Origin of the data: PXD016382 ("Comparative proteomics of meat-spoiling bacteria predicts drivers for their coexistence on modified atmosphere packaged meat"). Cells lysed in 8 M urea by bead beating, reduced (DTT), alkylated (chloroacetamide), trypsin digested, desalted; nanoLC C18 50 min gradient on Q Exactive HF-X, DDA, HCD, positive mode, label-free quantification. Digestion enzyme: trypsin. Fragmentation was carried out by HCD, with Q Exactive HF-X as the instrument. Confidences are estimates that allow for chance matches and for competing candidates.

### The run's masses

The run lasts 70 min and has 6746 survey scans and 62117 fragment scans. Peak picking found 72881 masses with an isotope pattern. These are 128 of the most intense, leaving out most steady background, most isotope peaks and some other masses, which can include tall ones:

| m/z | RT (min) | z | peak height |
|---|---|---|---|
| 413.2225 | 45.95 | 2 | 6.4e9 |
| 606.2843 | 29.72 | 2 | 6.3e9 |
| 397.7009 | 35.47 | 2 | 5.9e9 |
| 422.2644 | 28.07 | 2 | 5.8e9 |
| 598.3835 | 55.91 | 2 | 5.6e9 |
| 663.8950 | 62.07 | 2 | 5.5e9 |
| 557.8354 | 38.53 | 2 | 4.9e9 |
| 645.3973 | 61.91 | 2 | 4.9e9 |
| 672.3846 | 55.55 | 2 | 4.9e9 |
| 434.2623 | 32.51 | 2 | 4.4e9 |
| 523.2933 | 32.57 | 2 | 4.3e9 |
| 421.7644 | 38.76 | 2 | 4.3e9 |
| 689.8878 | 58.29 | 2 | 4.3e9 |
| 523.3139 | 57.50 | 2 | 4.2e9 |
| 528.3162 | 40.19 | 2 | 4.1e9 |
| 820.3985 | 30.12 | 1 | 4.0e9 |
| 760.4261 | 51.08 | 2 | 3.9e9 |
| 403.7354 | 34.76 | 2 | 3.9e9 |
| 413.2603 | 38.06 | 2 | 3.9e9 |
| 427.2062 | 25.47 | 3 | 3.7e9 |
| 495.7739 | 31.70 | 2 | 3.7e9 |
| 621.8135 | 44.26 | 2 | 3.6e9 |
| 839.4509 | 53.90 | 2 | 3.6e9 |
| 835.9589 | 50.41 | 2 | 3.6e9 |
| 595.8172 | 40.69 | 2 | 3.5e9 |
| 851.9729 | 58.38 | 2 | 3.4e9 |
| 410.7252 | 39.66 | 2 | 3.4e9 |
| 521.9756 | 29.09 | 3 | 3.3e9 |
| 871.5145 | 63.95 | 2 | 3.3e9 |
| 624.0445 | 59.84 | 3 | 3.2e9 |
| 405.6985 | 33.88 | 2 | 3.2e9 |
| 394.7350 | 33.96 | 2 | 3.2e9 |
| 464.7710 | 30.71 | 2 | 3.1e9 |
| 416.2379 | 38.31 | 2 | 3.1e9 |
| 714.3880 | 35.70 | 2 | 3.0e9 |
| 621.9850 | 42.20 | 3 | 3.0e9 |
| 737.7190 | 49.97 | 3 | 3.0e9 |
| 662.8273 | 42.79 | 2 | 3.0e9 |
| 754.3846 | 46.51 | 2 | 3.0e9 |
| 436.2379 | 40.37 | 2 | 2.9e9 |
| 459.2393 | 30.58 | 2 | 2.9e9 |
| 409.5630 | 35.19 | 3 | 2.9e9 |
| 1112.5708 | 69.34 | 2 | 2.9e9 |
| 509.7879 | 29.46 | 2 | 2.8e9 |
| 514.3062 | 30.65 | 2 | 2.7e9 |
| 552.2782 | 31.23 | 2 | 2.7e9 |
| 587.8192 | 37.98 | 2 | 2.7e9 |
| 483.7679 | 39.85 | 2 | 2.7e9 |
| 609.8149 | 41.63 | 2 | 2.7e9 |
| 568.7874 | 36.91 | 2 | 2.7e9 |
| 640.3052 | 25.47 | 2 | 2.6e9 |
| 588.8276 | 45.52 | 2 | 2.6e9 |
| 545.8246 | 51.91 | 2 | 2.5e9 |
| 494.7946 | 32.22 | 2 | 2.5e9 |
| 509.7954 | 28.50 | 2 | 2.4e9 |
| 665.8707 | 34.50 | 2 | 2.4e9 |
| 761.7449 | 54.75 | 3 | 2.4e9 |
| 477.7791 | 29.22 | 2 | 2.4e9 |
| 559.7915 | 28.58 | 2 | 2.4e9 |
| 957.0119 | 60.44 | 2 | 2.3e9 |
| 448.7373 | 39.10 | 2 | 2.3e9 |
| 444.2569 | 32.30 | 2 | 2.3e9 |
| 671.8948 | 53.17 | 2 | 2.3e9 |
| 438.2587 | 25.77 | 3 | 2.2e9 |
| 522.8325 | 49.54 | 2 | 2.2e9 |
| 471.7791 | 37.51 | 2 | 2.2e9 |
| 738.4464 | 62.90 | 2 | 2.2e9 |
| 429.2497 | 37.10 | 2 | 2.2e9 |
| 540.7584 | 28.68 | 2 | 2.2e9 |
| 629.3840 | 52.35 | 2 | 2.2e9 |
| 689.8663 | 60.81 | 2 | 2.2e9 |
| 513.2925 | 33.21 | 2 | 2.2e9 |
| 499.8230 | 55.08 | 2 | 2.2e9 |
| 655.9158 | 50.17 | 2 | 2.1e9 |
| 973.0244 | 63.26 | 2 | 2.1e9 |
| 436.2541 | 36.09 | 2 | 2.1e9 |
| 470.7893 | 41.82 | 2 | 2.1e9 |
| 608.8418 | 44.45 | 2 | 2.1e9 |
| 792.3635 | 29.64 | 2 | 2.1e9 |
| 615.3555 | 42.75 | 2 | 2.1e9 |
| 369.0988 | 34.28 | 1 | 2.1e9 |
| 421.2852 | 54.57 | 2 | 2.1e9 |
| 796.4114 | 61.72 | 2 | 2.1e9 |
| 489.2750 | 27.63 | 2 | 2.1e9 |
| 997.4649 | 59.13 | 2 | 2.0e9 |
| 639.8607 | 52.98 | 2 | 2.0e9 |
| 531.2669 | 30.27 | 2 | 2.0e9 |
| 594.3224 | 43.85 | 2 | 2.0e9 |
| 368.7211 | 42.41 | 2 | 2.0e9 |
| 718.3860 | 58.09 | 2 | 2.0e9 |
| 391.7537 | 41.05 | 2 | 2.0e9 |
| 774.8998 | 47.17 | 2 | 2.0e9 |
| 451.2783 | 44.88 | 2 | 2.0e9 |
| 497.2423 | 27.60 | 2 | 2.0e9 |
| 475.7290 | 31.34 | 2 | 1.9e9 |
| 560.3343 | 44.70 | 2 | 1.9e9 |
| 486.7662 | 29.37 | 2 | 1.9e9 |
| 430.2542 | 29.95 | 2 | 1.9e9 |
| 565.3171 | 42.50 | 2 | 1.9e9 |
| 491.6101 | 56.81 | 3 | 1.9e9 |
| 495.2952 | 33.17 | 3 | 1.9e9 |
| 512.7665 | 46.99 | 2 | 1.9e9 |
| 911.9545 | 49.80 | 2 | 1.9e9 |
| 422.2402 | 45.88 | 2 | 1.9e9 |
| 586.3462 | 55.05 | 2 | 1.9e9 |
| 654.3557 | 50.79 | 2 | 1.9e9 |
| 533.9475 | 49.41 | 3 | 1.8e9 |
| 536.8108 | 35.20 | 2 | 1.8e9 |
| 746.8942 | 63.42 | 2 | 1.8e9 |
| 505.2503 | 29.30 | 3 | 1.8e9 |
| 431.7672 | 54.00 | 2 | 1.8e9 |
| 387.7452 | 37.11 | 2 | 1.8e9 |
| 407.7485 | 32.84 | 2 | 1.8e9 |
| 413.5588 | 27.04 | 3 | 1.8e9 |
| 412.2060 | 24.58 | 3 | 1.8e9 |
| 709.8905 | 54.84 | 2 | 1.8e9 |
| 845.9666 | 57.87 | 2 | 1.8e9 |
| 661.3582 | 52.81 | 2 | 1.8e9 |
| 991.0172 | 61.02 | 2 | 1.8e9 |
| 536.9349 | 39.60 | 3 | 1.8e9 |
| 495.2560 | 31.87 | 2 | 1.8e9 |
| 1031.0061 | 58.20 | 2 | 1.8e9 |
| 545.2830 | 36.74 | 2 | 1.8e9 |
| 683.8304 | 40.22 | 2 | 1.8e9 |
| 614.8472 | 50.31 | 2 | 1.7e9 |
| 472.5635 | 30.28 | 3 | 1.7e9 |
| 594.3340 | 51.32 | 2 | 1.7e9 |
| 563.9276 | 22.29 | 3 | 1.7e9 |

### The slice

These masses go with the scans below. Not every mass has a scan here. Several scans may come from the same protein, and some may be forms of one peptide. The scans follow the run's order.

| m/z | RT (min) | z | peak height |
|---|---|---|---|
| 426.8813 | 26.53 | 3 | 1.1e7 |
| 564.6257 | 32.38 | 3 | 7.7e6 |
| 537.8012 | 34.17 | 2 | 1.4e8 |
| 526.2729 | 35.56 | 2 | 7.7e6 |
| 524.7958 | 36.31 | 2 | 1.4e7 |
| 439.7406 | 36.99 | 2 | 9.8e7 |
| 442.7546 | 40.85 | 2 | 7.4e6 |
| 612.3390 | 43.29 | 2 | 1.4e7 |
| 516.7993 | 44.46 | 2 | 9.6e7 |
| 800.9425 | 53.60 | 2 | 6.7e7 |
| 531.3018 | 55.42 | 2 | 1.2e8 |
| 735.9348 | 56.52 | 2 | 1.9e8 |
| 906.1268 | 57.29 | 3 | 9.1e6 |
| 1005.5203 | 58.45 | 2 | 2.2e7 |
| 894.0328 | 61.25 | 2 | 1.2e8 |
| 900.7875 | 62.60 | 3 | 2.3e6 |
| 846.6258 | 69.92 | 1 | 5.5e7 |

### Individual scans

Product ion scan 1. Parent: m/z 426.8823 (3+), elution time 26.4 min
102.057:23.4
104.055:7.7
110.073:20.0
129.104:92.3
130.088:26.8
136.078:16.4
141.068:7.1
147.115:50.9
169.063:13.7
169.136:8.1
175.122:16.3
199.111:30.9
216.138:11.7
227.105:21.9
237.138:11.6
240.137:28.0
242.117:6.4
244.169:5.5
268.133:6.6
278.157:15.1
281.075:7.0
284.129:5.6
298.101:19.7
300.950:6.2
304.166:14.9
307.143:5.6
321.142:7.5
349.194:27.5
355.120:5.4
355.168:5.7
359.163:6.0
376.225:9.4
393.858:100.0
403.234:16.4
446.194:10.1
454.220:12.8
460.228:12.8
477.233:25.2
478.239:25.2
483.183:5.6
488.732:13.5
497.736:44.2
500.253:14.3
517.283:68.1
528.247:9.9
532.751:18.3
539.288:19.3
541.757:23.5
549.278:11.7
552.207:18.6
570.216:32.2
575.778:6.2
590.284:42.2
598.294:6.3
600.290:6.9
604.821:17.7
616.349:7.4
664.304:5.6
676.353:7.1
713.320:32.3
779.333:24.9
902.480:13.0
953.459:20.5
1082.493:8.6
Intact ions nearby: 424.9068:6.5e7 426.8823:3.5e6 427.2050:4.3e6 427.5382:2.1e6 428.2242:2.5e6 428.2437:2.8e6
Fragment assignments: imm E = 102.057, imm H = 110.073, y1-H2O = 129.104, y1-NH3 = 130.088, imm Y = 136.078, y1 = 147.115, a2 = 169.136, internal PEG = 284.129, y3 = 376.225, y10+++ = 393.858, y8++ = 477.233, y9-H2O++ = 532.751, y4 = 539.288, y9++ = 541.757, y10++ = 590.284, y5 = 676.353, y8 = 953.459, y9 = 1082.493
Proposed sequence: VPEGGYHYTQK
Assignment confidence: confident
Likely interfering peptide: EGVSKDDAEAMK/3 at m/z 427.20, with y2 = 278.157, y3 = 349.194, y4 = 478.239, y5 = 549.278, y6 = 664.304, y7 = 779.333

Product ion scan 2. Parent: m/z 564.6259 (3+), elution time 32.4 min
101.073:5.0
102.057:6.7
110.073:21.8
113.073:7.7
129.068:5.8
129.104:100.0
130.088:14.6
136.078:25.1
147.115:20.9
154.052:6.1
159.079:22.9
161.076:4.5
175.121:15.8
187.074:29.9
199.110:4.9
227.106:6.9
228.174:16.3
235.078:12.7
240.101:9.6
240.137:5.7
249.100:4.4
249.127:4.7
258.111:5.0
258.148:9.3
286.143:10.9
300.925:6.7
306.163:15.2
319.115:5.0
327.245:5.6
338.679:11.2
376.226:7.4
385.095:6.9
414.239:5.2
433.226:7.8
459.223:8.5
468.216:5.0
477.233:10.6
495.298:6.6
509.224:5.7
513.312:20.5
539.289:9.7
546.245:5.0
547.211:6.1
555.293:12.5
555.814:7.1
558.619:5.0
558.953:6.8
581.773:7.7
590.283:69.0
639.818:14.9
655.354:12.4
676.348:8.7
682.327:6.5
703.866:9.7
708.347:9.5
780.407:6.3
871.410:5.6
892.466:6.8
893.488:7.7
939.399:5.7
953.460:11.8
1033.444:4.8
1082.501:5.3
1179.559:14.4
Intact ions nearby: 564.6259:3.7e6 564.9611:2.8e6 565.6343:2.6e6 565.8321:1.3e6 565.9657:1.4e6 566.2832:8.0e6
Compared with scan 1, the neutral mass is about 413.23 Da heavier. Recurring here: scan 1's y1, y3, y4, y5, y8, y8++, y9 and y10++.
Fragment assignments: imm Q = 101.073, imm E = 102.057, imm H = 110.073, y1-H2O = 129.104, y1-NH3 = 130.088, imm Y = 136.078, y1 = 147.115, a2 = 159.079, b2 = 187.074, b4-NH3++ = 199.110, internal PE = 227.106, internal VK = 228.174, a3 = 258.148, b3 = 286.143, internal VKV = 327.245, y5++ = 338.679, y3 = 376.226, b4 = 414.239, y8++ = 477.233, b5-H2O = 495.298, b5 = 513.312, y4 = 539.289, precursor-H2O+++ = 558.619, precursor-NH3+++ = 558.953, y10-NH3++ = 581.773, y10++ = 590.283, y11++ = 639.818, y5 = 676.348, y12++ = 703.866, y14-NH3++ = 780.407, y8 = 953.460, y9 = 1082.501, y10 = 1179.559
Proposed sequence: DAVKVPEGGYHYTQK
Assignment confidence: confident

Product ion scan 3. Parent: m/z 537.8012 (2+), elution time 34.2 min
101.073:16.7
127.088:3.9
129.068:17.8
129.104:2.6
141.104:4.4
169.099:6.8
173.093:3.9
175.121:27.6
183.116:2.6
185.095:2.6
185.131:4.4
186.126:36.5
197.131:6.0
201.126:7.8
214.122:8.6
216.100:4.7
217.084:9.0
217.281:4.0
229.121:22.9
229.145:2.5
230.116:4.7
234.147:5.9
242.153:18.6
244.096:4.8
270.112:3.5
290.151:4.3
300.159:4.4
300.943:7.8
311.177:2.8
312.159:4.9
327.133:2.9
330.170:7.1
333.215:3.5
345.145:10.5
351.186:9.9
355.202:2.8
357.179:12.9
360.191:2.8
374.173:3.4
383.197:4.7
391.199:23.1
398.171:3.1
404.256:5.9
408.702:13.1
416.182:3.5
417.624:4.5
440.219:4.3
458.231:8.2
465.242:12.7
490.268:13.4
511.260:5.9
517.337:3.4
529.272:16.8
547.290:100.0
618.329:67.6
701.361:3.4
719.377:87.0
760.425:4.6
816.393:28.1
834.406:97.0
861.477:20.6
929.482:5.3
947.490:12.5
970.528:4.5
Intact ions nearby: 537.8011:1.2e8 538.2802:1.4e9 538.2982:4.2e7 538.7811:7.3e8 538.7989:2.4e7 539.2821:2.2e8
Fragment assignments: y1-H2O = 129.104, a2 = 186.126, b2 = 214.122, y2 = 234.147, y3 = 333.215, y4 = 404.256, y5 = 517.337, y7 = 760.425, y8 = 861.477
Proposed sequence: NVTNEIAVSK
Assignment confidence: fairly confident
Likely interfering peptide: GALDTAGVTDR/2 at m/z 538.28, with b2 = 129.068, y1 = 175.121, b3 = 242.153, y2 = 290.151, b4 = 357.179, y3 = 391.199, b5 = 458.231, y4 = 490.268, y5 = 547.290, y6 = 618.329, y7 = 719.377, y8 = 834.406, y9 = 947.490

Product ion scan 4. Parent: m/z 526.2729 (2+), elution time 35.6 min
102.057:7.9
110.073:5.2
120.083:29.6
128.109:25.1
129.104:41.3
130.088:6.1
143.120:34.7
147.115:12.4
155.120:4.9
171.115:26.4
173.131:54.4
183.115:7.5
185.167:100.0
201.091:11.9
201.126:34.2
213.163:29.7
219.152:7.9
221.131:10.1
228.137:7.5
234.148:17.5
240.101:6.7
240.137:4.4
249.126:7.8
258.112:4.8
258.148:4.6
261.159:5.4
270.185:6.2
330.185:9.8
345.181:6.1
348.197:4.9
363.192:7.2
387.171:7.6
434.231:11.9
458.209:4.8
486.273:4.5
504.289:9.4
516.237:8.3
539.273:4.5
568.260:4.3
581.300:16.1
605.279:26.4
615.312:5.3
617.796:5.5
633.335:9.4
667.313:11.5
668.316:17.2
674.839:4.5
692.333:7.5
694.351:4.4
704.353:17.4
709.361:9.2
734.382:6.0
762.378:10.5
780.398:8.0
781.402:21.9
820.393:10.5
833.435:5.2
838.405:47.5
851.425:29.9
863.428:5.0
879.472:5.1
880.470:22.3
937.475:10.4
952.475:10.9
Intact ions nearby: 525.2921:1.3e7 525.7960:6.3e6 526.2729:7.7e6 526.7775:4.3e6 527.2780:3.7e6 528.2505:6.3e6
Fragment assignments: imm E = 102.057, imm F = 120.083, a2 = 173.131, b2-H2O = 183.115, y2-H2O = 201.091, b2 = 201.126, b3-H2O = 330.185, b3 = 348.197, internal FVKE = 504.289, internal KEEE = 516.237, y5 = 605.279, y6 = 704.353, y7 = 851.425, y8 = 952.475
Proposed sequence: VTFVKEEEA
Assignment confidence: fairly confident
Likely interfering peptide: AVVIENYGGK/2 at m/z 525.29, with y1 = 147.115, b2 = 171.115, y3 = 261.159, b3 = 270.185, y6 = 667.313, y7 = 780.398, y8 = 879.472

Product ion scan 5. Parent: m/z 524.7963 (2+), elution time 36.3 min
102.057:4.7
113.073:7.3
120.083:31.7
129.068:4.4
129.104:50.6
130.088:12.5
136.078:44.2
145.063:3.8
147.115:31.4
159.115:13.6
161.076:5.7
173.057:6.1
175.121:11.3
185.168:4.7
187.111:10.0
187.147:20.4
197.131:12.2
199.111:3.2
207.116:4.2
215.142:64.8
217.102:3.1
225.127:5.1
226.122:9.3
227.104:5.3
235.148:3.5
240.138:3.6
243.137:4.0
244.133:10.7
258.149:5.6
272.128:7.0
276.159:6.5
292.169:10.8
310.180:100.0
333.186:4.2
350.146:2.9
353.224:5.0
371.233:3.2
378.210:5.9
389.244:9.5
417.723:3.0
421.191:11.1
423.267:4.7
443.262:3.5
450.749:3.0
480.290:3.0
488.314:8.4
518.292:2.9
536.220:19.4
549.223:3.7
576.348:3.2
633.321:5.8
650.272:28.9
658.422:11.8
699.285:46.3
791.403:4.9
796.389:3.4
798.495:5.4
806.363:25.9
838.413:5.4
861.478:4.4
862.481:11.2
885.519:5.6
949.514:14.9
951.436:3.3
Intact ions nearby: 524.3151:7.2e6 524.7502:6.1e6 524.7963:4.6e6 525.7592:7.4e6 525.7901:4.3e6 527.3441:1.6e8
Fragment assignments: imm E = 102.057, y1-H2O = 129.104, y1-NH3 = 130.088, y1 = 147.115, a2 = 159.115, b2 = 187.111, b3-H2O = 226.122, b3 = 244.133, y2-H2O = 258.149, y2 = 276.159, y3-H2O = 371.233, y3 = 389.244, y4 = 488.314, y6 = 658.422, y8 = 862.481, y9-CH4SO = 885.519, y9 = 949.514
Proposed sequence: VSGM(ox)GIVIEK
Assignment confidence: confident

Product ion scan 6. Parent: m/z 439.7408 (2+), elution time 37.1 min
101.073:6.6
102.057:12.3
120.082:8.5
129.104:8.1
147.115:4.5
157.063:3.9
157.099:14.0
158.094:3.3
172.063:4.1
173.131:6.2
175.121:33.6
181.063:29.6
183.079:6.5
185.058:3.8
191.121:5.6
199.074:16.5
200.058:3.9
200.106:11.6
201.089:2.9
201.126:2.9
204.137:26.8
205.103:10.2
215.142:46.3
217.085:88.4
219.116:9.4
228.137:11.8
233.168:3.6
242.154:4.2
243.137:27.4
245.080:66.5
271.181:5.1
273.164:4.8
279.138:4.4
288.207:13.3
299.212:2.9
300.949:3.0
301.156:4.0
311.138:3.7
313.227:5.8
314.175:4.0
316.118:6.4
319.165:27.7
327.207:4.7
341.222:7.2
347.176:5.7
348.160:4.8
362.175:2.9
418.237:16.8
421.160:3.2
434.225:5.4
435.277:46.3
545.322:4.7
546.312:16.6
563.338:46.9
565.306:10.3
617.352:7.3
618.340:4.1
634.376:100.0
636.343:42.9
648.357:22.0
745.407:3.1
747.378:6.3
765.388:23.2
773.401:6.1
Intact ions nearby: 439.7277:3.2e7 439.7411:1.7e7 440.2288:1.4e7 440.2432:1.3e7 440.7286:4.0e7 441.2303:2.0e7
Fragment assignments: imm E = 102.057, imm F = 120.082, y1-H2O = 129.104, y1 = 147.115, y2 = 204.137, a2 = 215.142, b2 = 243.137, y3-H2O = 301.156, b3 = 314.175, y3 = 319.165, internal EAF = 348.160, internal FVD = 362.175, y4 = 418.237, y5 = 565.306, y6 = 636.343, y7-H2O = 747.378, y7 = 765.388
Proposed sequence: IEAFVDGK
Assignment confidence: confident
Likely interfering peptide: DEAQFIR/2 at m/z 439.73, with y1 = 175.121, b2 = 245.080, y2 = 288.207, b3 = 316.118, y3 = 435.277, y4 = 563.338, y5 = 634.376

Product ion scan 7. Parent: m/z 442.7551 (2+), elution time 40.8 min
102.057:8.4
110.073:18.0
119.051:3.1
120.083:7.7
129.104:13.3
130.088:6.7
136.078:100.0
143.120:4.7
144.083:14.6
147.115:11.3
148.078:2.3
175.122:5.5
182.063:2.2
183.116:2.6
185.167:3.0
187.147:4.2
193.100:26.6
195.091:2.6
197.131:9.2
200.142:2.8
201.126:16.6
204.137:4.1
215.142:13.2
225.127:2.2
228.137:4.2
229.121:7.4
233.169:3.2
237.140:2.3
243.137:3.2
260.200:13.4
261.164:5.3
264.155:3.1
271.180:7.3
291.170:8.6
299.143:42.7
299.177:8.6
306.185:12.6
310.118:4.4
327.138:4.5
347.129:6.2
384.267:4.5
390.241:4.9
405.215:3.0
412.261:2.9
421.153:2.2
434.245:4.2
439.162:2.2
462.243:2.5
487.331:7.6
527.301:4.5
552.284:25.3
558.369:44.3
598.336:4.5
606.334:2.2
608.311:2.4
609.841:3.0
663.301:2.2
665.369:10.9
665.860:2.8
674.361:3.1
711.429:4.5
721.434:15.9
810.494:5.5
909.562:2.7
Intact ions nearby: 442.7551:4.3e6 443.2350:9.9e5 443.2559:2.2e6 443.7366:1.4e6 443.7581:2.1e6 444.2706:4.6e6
Fragment assignments: y1-H2O = 129.104, y1-NH3 = 130.088, imm Y = 136.078, y1 = 147.115, internal GGI = 228.137, y2 = 260.200, a2 = 299.143, internal AGGI = 299.177, b2 = 327.138, precursor-NH3++ = 434.245, y5 = 487.331, y6 = 558.369, y7 = 721.434
Proposed sequence: YYAGGILK
Assignment confidence: confident

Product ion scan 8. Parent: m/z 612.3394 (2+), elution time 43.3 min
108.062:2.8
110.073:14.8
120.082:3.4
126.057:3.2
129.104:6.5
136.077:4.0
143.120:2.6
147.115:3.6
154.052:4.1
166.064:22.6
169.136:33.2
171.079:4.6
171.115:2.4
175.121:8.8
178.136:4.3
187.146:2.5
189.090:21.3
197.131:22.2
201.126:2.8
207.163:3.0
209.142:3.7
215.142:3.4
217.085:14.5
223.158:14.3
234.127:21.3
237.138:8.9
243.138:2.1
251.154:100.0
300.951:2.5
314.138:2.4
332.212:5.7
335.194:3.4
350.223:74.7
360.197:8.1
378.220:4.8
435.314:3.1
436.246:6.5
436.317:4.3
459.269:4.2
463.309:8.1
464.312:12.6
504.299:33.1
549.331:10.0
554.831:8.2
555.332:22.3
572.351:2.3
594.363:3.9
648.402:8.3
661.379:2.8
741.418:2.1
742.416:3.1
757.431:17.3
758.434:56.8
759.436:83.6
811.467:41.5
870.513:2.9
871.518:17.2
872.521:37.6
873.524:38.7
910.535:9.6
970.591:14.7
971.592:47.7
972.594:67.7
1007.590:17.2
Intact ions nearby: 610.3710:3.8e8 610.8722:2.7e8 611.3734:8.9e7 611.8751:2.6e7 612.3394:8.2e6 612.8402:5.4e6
Fragment assignments: y1-H2O = 129.104, imm Y = 136.077, y1 = 147.115, a2 = 189.090, b2 = 217.085, b3 = 314.138, y3 = 335.194, y4 = 436.246, y9++ = 504.299, y5 = 549.331, y6 = 648.402, y7 = 811.467, y8 = 910.535, y9 = 1007.590
Proposed sequence: SEPVYVLTSTK
Assignment confidence: confident

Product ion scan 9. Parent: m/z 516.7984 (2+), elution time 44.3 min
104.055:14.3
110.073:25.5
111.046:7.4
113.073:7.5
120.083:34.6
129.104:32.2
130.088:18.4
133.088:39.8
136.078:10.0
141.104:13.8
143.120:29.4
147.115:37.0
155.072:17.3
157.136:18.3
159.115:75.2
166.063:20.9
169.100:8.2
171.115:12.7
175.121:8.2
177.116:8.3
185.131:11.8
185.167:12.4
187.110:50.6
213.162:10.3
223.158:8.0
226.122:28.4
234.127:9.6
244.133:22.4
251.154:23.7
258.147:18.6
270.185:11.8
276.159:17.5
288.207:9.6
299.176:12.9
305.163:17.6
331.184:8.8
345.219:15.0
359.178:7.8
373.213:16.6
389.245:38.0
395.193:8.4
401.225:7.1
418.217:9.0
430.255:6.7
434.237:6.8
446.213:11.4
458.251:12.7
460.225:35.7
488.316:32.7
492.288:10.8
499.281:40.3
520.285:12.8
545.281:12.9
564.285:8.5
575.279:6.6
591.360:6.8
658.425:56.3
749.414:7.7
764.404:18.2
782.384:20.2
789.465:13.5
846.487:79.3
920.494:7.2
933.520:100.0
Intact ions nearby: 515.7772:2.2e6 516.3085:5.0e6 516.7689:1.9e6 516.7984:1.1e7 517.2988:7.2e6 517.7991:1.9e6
Against scan 5, the neutral mass is about 16.00 Da lighter. The peaks in common include scan 5's b2, b3, y1, y2, y3, y4 and y6. Shifted by that mass: scan 5's y8 to 846.487, y9 to 933.520.
Fragment assignments: imm M = 104.055, y1-H2O = 129.104, y1-NH3 = 130.088, internal GI-CO = 143.120, y1 = 147.115, a2 = 159.115, b2-H2O = 169.100, internal GI = 171.115, internal IV-CO = 185.167, b2 = 187.110, internal IV = 213.162, b3-H2O = 226.122, b3 = 244.133, y2-H2O = 258.147, internal GIV = 270.185, y2 = 276.159, internal GMGI = 359.178, y3 = 389.245, internal MGIV = 401.225, y4 = 488.316, b6 = 545.281, y6 = 658.425, y7 = 789.465, y8 = 846.487, y9 = 933.520
Proposed sequence: VSGMGIVIEK
Assignment confidence: confident

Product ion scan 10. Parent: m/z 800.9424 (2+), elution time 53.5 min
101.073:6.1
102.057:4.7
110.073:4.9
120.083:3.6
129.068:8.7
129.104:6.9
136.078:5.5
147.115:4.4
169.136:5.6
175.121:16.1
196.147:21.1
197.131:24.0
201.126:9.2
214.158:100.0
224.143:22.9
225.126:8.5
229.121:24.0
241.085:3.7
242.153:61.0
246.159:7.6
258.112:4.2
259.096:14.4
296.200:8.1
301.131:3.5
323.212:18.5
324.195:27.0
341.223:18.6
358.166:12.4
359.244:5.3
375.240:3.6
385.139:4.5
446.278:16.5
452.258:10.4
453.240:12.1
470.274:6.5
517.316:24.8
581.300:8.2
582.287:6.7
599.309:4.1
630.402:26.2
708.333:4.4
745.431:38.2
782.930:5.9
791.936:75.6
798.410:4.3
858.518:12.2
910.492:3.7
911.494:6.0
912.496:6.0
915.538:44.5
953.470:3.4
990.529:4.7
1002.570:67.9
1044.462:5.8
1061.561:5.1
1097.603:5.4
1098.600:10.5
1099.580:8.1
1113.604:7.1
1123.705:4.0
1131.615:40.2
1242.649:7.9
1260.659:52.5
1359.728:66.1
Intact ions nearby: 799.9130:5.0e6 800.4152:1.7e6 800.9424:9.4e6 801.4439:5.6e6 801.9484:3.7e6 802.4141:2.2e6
Fragment assignments: a1 = 101.073, imm E = 102.057, y1 = 175.121, internal SL = 201.126, a2 = 214.158, b2-H2O = 224.143, b2-NH3 = 225.126, internal VE = 229.121, internal EE-H2O = 241.085, b2 = 242.153, y2 = 246.159, internal EE = 259.096, b3-H2O = 323.212, b3-NH3 = 324.195, b3 = 341.223, internal VEE = 358.166, y3 = 359.244, y4 = 446.278, b4-H2O = 452.258, b4-NH3 = 453.240, y5 = 517.316, b5-H2O = 581.300, b5-NH3 = 582.287, b5 = 599.309, y6 = 630.402, y7 = 745.431, precursor-H2O++ = 791.936, y8 = 858.518, y9 = 915.538, b9-H2O = 953.470, y10 = 1002.570, y11-H2O = 1113.604, y11 = 1131.615, y12-H2O = 1242.649, y12 = 1260.659, y13 = 1359.728
Proposed sequence: QIVEESGIDIASLAR
Assignment confidence: confident

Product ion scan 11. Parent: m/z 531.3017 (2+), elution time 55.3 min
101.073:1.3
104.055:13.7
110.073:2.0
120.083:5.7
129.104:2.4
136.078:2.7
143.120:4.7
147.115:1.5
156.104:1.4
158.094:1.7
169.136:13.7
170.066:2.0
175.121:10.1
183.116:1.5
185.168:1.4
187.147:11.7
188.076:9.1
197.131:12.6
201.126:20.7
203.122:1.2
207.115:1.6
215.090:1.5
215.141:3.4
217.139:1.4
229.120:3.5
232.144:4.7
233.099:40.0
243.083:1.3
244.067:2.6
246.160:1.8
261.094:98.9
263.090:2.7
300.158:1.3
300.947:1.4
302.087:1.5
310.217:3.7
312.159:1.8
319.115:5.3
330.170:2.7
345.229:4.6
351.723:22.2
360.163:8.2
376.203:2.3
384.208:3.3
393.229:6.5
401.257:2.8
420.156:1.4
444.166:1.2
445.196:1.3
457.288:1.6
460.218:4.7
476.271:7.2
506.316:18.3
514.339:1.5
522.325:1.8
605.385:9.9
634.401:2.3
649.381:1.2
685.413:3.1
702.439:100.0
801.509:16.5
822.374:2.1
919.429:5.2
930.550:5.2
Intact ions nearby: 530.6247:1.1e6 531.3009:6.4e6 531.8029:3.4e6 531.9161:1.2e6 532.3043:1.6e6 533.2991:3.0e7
Fragment assignments: imm M = 104.055, imm F = 120.083, y1-NH3 = 158.094, internal VP-CO = 169.136, y1 = 175.121, internal VP = 197.131, internal EV-CO = 201.126, internal EV = 229.120, a2 = 233.099, b2-H2O = 243.083, y2 = 246.160, b2 = 261.094, internal PVI = 310.217, y6++ = 351.723, b3 = 360.163, y3-NH3 = 376.203, y3 = 393.229, y7++ = 401.257, internal PVIF = 457.288, y4 = 506.316, y5 = 605.385, y6-NH3 = 685.413, y6 = 702.439, y7 = 801.509, y8 = 930.550
Proposed sequence: MEVPVIFAR
Assignment confidence: confident

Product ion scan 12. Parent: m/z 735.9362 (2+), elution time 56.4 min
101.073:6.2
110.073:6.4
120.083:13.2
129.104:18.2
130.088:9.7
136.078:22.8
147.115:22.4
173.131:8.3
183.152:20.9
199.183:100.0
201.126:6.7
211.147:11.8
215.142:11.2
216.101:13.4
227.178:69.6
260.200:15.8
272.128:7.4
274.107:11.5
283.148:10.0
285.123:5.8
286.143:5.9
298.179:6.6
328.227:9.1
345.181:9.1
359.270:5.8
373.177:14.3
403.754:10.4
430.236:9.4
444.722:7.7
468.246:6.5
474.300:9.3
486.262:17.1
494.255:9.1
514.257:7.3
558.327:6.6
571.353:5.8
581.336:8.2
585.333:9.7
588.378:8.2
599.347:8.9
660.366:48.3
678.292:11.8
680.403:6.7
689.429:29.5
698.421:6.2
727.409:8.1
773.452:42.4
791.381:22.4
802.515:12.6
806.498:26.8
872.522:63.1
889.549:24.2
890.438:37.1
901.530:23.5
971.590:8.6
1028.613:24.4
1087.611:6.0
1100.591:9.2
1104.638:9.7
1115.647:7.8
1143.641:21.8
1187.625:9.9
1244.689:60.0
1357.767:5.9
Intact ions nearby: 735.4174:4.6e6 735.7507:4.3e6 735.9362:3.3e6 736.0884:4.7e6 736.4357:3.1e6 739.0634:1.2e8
Fragment assignments: y1-H2O = 129.104, y1-NH3 = 130.088, y1 = 147.115, a2 = 199.183, internal LT = 215.142, b2 = 227.178, y2 = 260.200, internal DGV = 272.128, internal TDG = 274.107, b3 = 328.227, y3 = 359.270, internal TDGV = 373.177, y4 = 474.300, a6 = 571.353, b6-H2O = 581.336, y5-H2O = 585.333, b6 = 599.347, y6 = 660.366, b7-H2O = 680.403, b7 = 698.421, y7 = 773.452, y8 = 872.522, y9 = 971.590, y10 = 1028.613, y11 = 1143.641, y12 = 1244.689, y13 = 1357.767
Proposed sequence: ILTDGVVLGEDVLK
Assignment confidence: confident

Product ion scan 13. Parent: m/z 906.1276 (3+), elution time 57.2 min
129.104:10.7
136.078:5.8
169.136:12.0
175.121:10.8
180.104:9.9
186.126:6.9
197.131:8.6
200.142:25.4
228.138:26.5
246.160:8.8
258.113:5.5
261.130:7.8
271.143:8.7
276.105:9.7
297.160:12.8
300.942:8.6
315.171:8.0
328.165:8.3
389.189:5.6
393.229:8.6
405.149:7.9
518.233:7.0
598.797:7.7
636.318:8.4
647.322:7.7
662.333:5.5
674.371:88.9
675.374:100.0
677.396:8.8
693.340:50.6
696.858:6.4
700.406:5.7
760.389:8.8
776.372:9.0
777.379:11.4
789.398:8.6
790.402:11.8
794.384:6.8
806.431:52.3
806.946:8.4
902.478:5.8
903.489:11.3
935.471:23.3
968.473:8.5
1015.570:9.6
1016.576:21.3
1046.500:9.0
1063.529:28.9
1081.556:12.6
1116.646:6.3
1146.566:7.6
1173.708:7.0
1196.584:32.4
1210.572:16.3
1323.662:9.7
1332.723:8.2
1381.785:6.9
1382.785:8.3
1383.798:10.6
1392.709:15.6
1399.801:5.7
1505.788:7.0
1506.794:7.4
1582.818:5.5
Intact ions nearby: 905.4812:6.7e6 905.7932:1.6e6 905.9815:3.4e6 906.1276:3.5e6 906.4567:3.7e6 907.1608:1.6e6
Fragment assignments: y1 = 175.121, y2 = 246.160, internal LM(ox)Q = 389.189, y3 = 393.229, internal M(ox)QE = 405.149, internal LM(ox)QE = 518.233, b10++ = 598.797, y5 = 636.318, b11++ = 647.322, y11++ = 662.333, y6 = 693.340, b12++ = 696.858, y13++ = 760.389, y7-NH3 = 789.398, y7-NH3 isotope = 790.402, y7 = 806.431, y8 = 935.471, b8 = 968.473, y9-NH3 = 1046.500, y9 = 1063.529, b9 = 1081.556, y10-CH4SO = 1146.566, b10 = 1196.584, y10 = 1210.572, y11 = 1323.662, b12 = 1392.709, b13 = 1505.788, b13 isotope = 1506.794
Proposed sequence: VDNFLNHQIDPVLM(ox)QEIGNEFAR isolated at M+1
Assignment confidence: confident

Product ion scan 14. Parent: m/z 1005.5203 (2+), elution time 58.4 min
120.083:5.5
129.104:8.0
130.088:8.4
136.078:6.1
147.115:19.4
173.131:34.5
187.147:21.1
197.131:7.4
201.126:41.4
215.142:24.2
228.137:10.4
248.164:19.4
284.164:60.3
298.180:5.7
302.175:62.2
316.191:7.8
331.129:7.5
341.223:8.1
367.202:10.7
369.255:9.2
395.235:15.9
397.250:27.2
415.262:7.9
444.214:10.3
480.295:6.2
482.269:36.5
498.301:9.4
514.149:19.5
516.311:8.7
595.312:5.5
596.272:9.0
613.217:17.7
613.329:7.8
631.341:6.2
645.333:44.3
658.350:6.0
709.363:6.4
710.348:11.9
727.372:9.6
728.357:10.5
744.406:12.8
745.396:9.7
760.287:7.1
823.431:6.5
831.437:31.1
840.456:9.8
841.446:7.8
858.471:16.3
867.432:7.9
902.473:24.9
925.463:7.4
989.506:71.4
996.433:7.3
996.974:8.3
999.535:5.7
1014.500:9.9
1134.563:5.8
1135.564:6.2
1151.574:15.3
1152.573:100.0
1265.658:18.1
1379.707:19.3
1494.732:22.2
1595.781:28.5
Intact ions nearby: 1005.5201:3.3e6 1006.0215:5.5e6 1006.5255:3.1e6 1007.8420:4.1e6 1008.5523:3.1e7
Fragment assignments: imm F = 120.083, y1-H2O = 129.104, y1-NH3 = 130.088, imm Y = 136.078, y1 = 147.115, a2 = 173.131, internal LT-CO = 187.147, internal LT-H2O = 197.131, b2 = 201.126, internal LT = 215.142, internal NL = 228.137, y2 = 248.164, b3-H2O = 284.164, internal TLT-H2O = 298.180, b3 = 302.175, internal TLT = 316.191, internal TDN = 331.129, y3 = 395.235, b4-H2O = 397.250, b4 = 415.262, internal LTDN = 444.214, y4 = 482.269, b5-H2O = 498.301, b5 = 516.311, b6-H2O = 613.329, b6 = 631.341, y5 = 645.333, b7-H2O = 727.372, b7-NH3 = 728.357, y6 = 744.406, y7 = 831.437, b8-H2O = 840.456, b8-NH3 = 841.446, b8 = 858.471, y8 = 902.473, y9 = 989.506, y10-H2O = 1134.563, y10-H2O isotope = 1135.564, y10 = 1152.573, y11 = 1265.658, y12 = 1379.707, y13 = 1494.732, y14 = 1595.781
Proposed sequence: SLTLTDNLYSASVYSFTK
Assignment confidence: confident

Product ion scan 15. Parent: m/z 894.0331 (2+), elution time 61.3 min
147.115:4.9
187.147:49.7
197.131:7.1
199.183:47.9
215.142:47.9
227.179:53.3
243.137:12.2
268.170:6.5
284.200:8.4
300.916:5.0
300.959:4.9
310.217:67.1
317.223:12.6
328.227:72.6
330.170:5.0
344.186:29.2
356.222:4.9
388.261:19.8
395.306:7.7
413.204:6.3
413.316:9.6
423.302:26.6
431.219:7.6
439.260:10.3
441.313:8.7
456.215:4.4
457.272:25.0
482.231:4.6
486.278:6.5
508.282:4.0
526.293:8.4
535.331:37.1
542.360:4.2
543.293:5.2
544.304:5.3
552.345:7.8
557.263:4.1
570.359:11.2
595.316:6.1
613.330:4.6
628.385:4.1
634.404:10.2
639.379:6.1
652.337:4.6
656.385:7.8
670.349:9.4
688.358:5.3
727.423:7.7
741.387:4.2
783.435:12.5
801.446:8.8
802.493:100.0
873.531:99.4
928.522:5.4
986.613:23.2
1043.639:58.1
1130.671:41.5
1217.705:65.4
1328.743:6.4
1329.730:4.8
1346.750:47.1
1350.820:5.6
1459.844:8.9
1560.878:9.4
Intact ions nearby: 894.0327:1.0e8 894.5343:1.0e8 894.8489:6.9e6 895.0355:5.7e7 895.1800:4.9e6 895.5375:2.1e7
Fragment assignments: y1 = 147.115, internal IT-CO = 187.147, internal IT-H2O = 197.131, a2 = 199.183, internal IT = 215.142, b2 = 227.179, internal IE = 243.137, internal PAV = 268.170, b3-H2O = 310.217, y3 = 317.223, b3 = 328.227, internal IES = 330.170, internal TIE = 344.186, y4 = 388.261, a4 = 413.316, b4-H2O = 423.302, internal TIES = 431.219, b4 = 441.313, internal ITIE = 457.272, internal PAVFA = 486.278, y5 = 535.331, a5 = 542.360, b5-H2O = 552.345, b5 = 570.359, y6 = 634.404, b6-H2O = 639.379, b8-H2O = 783.435, b8 = 801.446, y8 = 802.493, y9 = 873.531, y10 = 986.613, y11 = 1043.639, y12 = 1130.671, y13 = 1217.705, y14-H2O = 1328.743, y14-NH3 = 1329.730, y14 = 1346.750, y15 = 1459.844, y16 = 1560.878
Proposed sequence: IITIESSGIAPAVFAGLK
Assignment confidence: confident

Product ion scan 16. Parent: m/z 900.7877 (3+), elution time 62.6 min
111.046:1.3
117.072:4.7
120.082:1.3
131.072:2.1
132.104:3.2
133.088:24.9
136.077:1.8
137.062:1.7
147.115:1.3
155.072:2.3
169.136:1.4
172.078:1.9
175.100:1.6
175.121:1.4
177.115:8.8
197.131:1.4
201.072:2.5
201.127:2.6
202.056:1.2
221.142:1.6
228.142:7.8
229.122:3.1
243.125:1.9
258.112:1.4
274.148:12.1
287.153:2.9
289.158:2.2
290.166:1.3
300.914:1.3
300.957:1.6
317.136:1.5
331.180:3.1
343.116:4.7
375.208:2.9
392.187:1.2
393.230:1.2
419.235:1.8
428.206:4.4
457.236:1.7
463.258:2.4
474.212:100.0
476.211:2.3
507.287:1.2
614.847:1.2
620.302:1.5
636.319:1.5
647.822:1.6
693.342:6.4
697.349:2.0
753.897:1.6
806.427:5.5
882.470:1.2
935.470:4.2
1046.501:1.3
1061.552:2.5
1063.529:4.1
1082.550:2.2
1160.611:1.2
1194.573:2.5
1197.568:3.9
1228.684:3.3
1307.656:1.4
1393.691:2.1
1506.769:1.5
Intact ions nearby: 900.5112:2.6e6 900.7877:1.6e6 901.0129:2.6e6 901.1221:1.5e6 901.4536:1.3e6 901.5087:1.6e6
Fragment assignments: imm F = 120.082, y1 = 175.121, y3 = 393.230, y5 = 636.319, b11++ = 647.822, y6 = 693.342, b12++ = 697.349, b13++ = 753.897, y7 = 806.427, y8 = 935.470, y9-NH3 = 1046.501, y9 = 1063.529, b9 = 1082.550, y10 = 1194.573, b10 = 1197.568, y11 = 1307.656, b12 = 1393.691, b13 = 1506.769
Proposed sequence: VDNFLN(deam)HQIDPVLMQEIGNEFAR
Assignment confidence: leaning
Other candidates: VDN(deam)FLNHQIDPVLMQEIGNEFAR, doubtful; VDNFLNHQ(deam)IDPVLMQEIGNEFAR, doubtful

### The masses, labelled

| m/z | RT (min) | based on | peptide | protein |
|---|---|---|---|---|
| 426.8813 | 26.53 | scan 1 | VPEGGYHYTQK | YxeA family protein (A0AAW8R7R4) |
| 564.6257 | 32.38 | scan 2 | DAVKVPEGGYHYTQK | YxeA family protein (A0AAW8R7R4) |
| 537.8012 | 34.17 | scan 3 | NVTNEIAVSK | xpt |
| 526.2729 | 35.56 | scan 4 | VTFVKEEEA | xpt |
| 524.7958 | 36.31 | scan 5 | VSGM(ox)GIVIEK | xpt |
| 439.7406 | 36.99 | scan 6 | IEAFVDGK | xpt |
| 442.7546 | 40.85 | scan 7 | YYAGGILK | YxeA family protein (A0AAW8R7R4) |
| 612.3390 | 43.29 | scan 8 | SEPVYVLTSTK | YxeA family protein (A0AAW8R7R4) |
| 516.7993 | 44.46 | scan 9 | VSGMGIVIEK | xpt |
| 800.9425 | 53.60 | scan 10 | QIVEESGIDIASLAR | xpt |
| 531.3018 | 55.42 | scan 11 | MEVPVIFAR | xpt |
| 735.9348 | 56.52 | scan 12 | ILTDGVVLGEDVLK | xpt |
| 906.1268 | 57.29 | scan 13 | VDNFLNHQIDPVLM(ox)QEIGNEFAR isolated at M+1 | xpt |
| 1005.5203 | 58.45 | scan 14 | SLTLTDNLYSASVYSFTK | xpt |
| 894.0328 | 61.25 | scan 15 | IITIESSGIAPAVFAGLK | xpt |
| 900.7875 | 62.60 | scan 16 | VDNFLN(deam)HQIDPVLMQEIGNEFAR (site uncertain) | xpt |
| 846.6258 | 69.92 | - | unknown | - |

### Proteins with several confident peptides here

- Scans 1, 2, 7 and 8: 4 peptides of YxeA family protein (MX635_03160, A0AAW8R7R4). These scans cover residues 37-62 and 75-82 of its 121 residues.
- Scans 3, 4, 5, 6, 9, 10, 11, 12, 13, 14, 15 and 16: 10 peptides of Xanthine phosphoribosyltransferase (xpt, A0A7Z8G5F6). These scans cover residues 8-44, 54-80, 84-111, 147-156 and 163-194 of its 194 residues.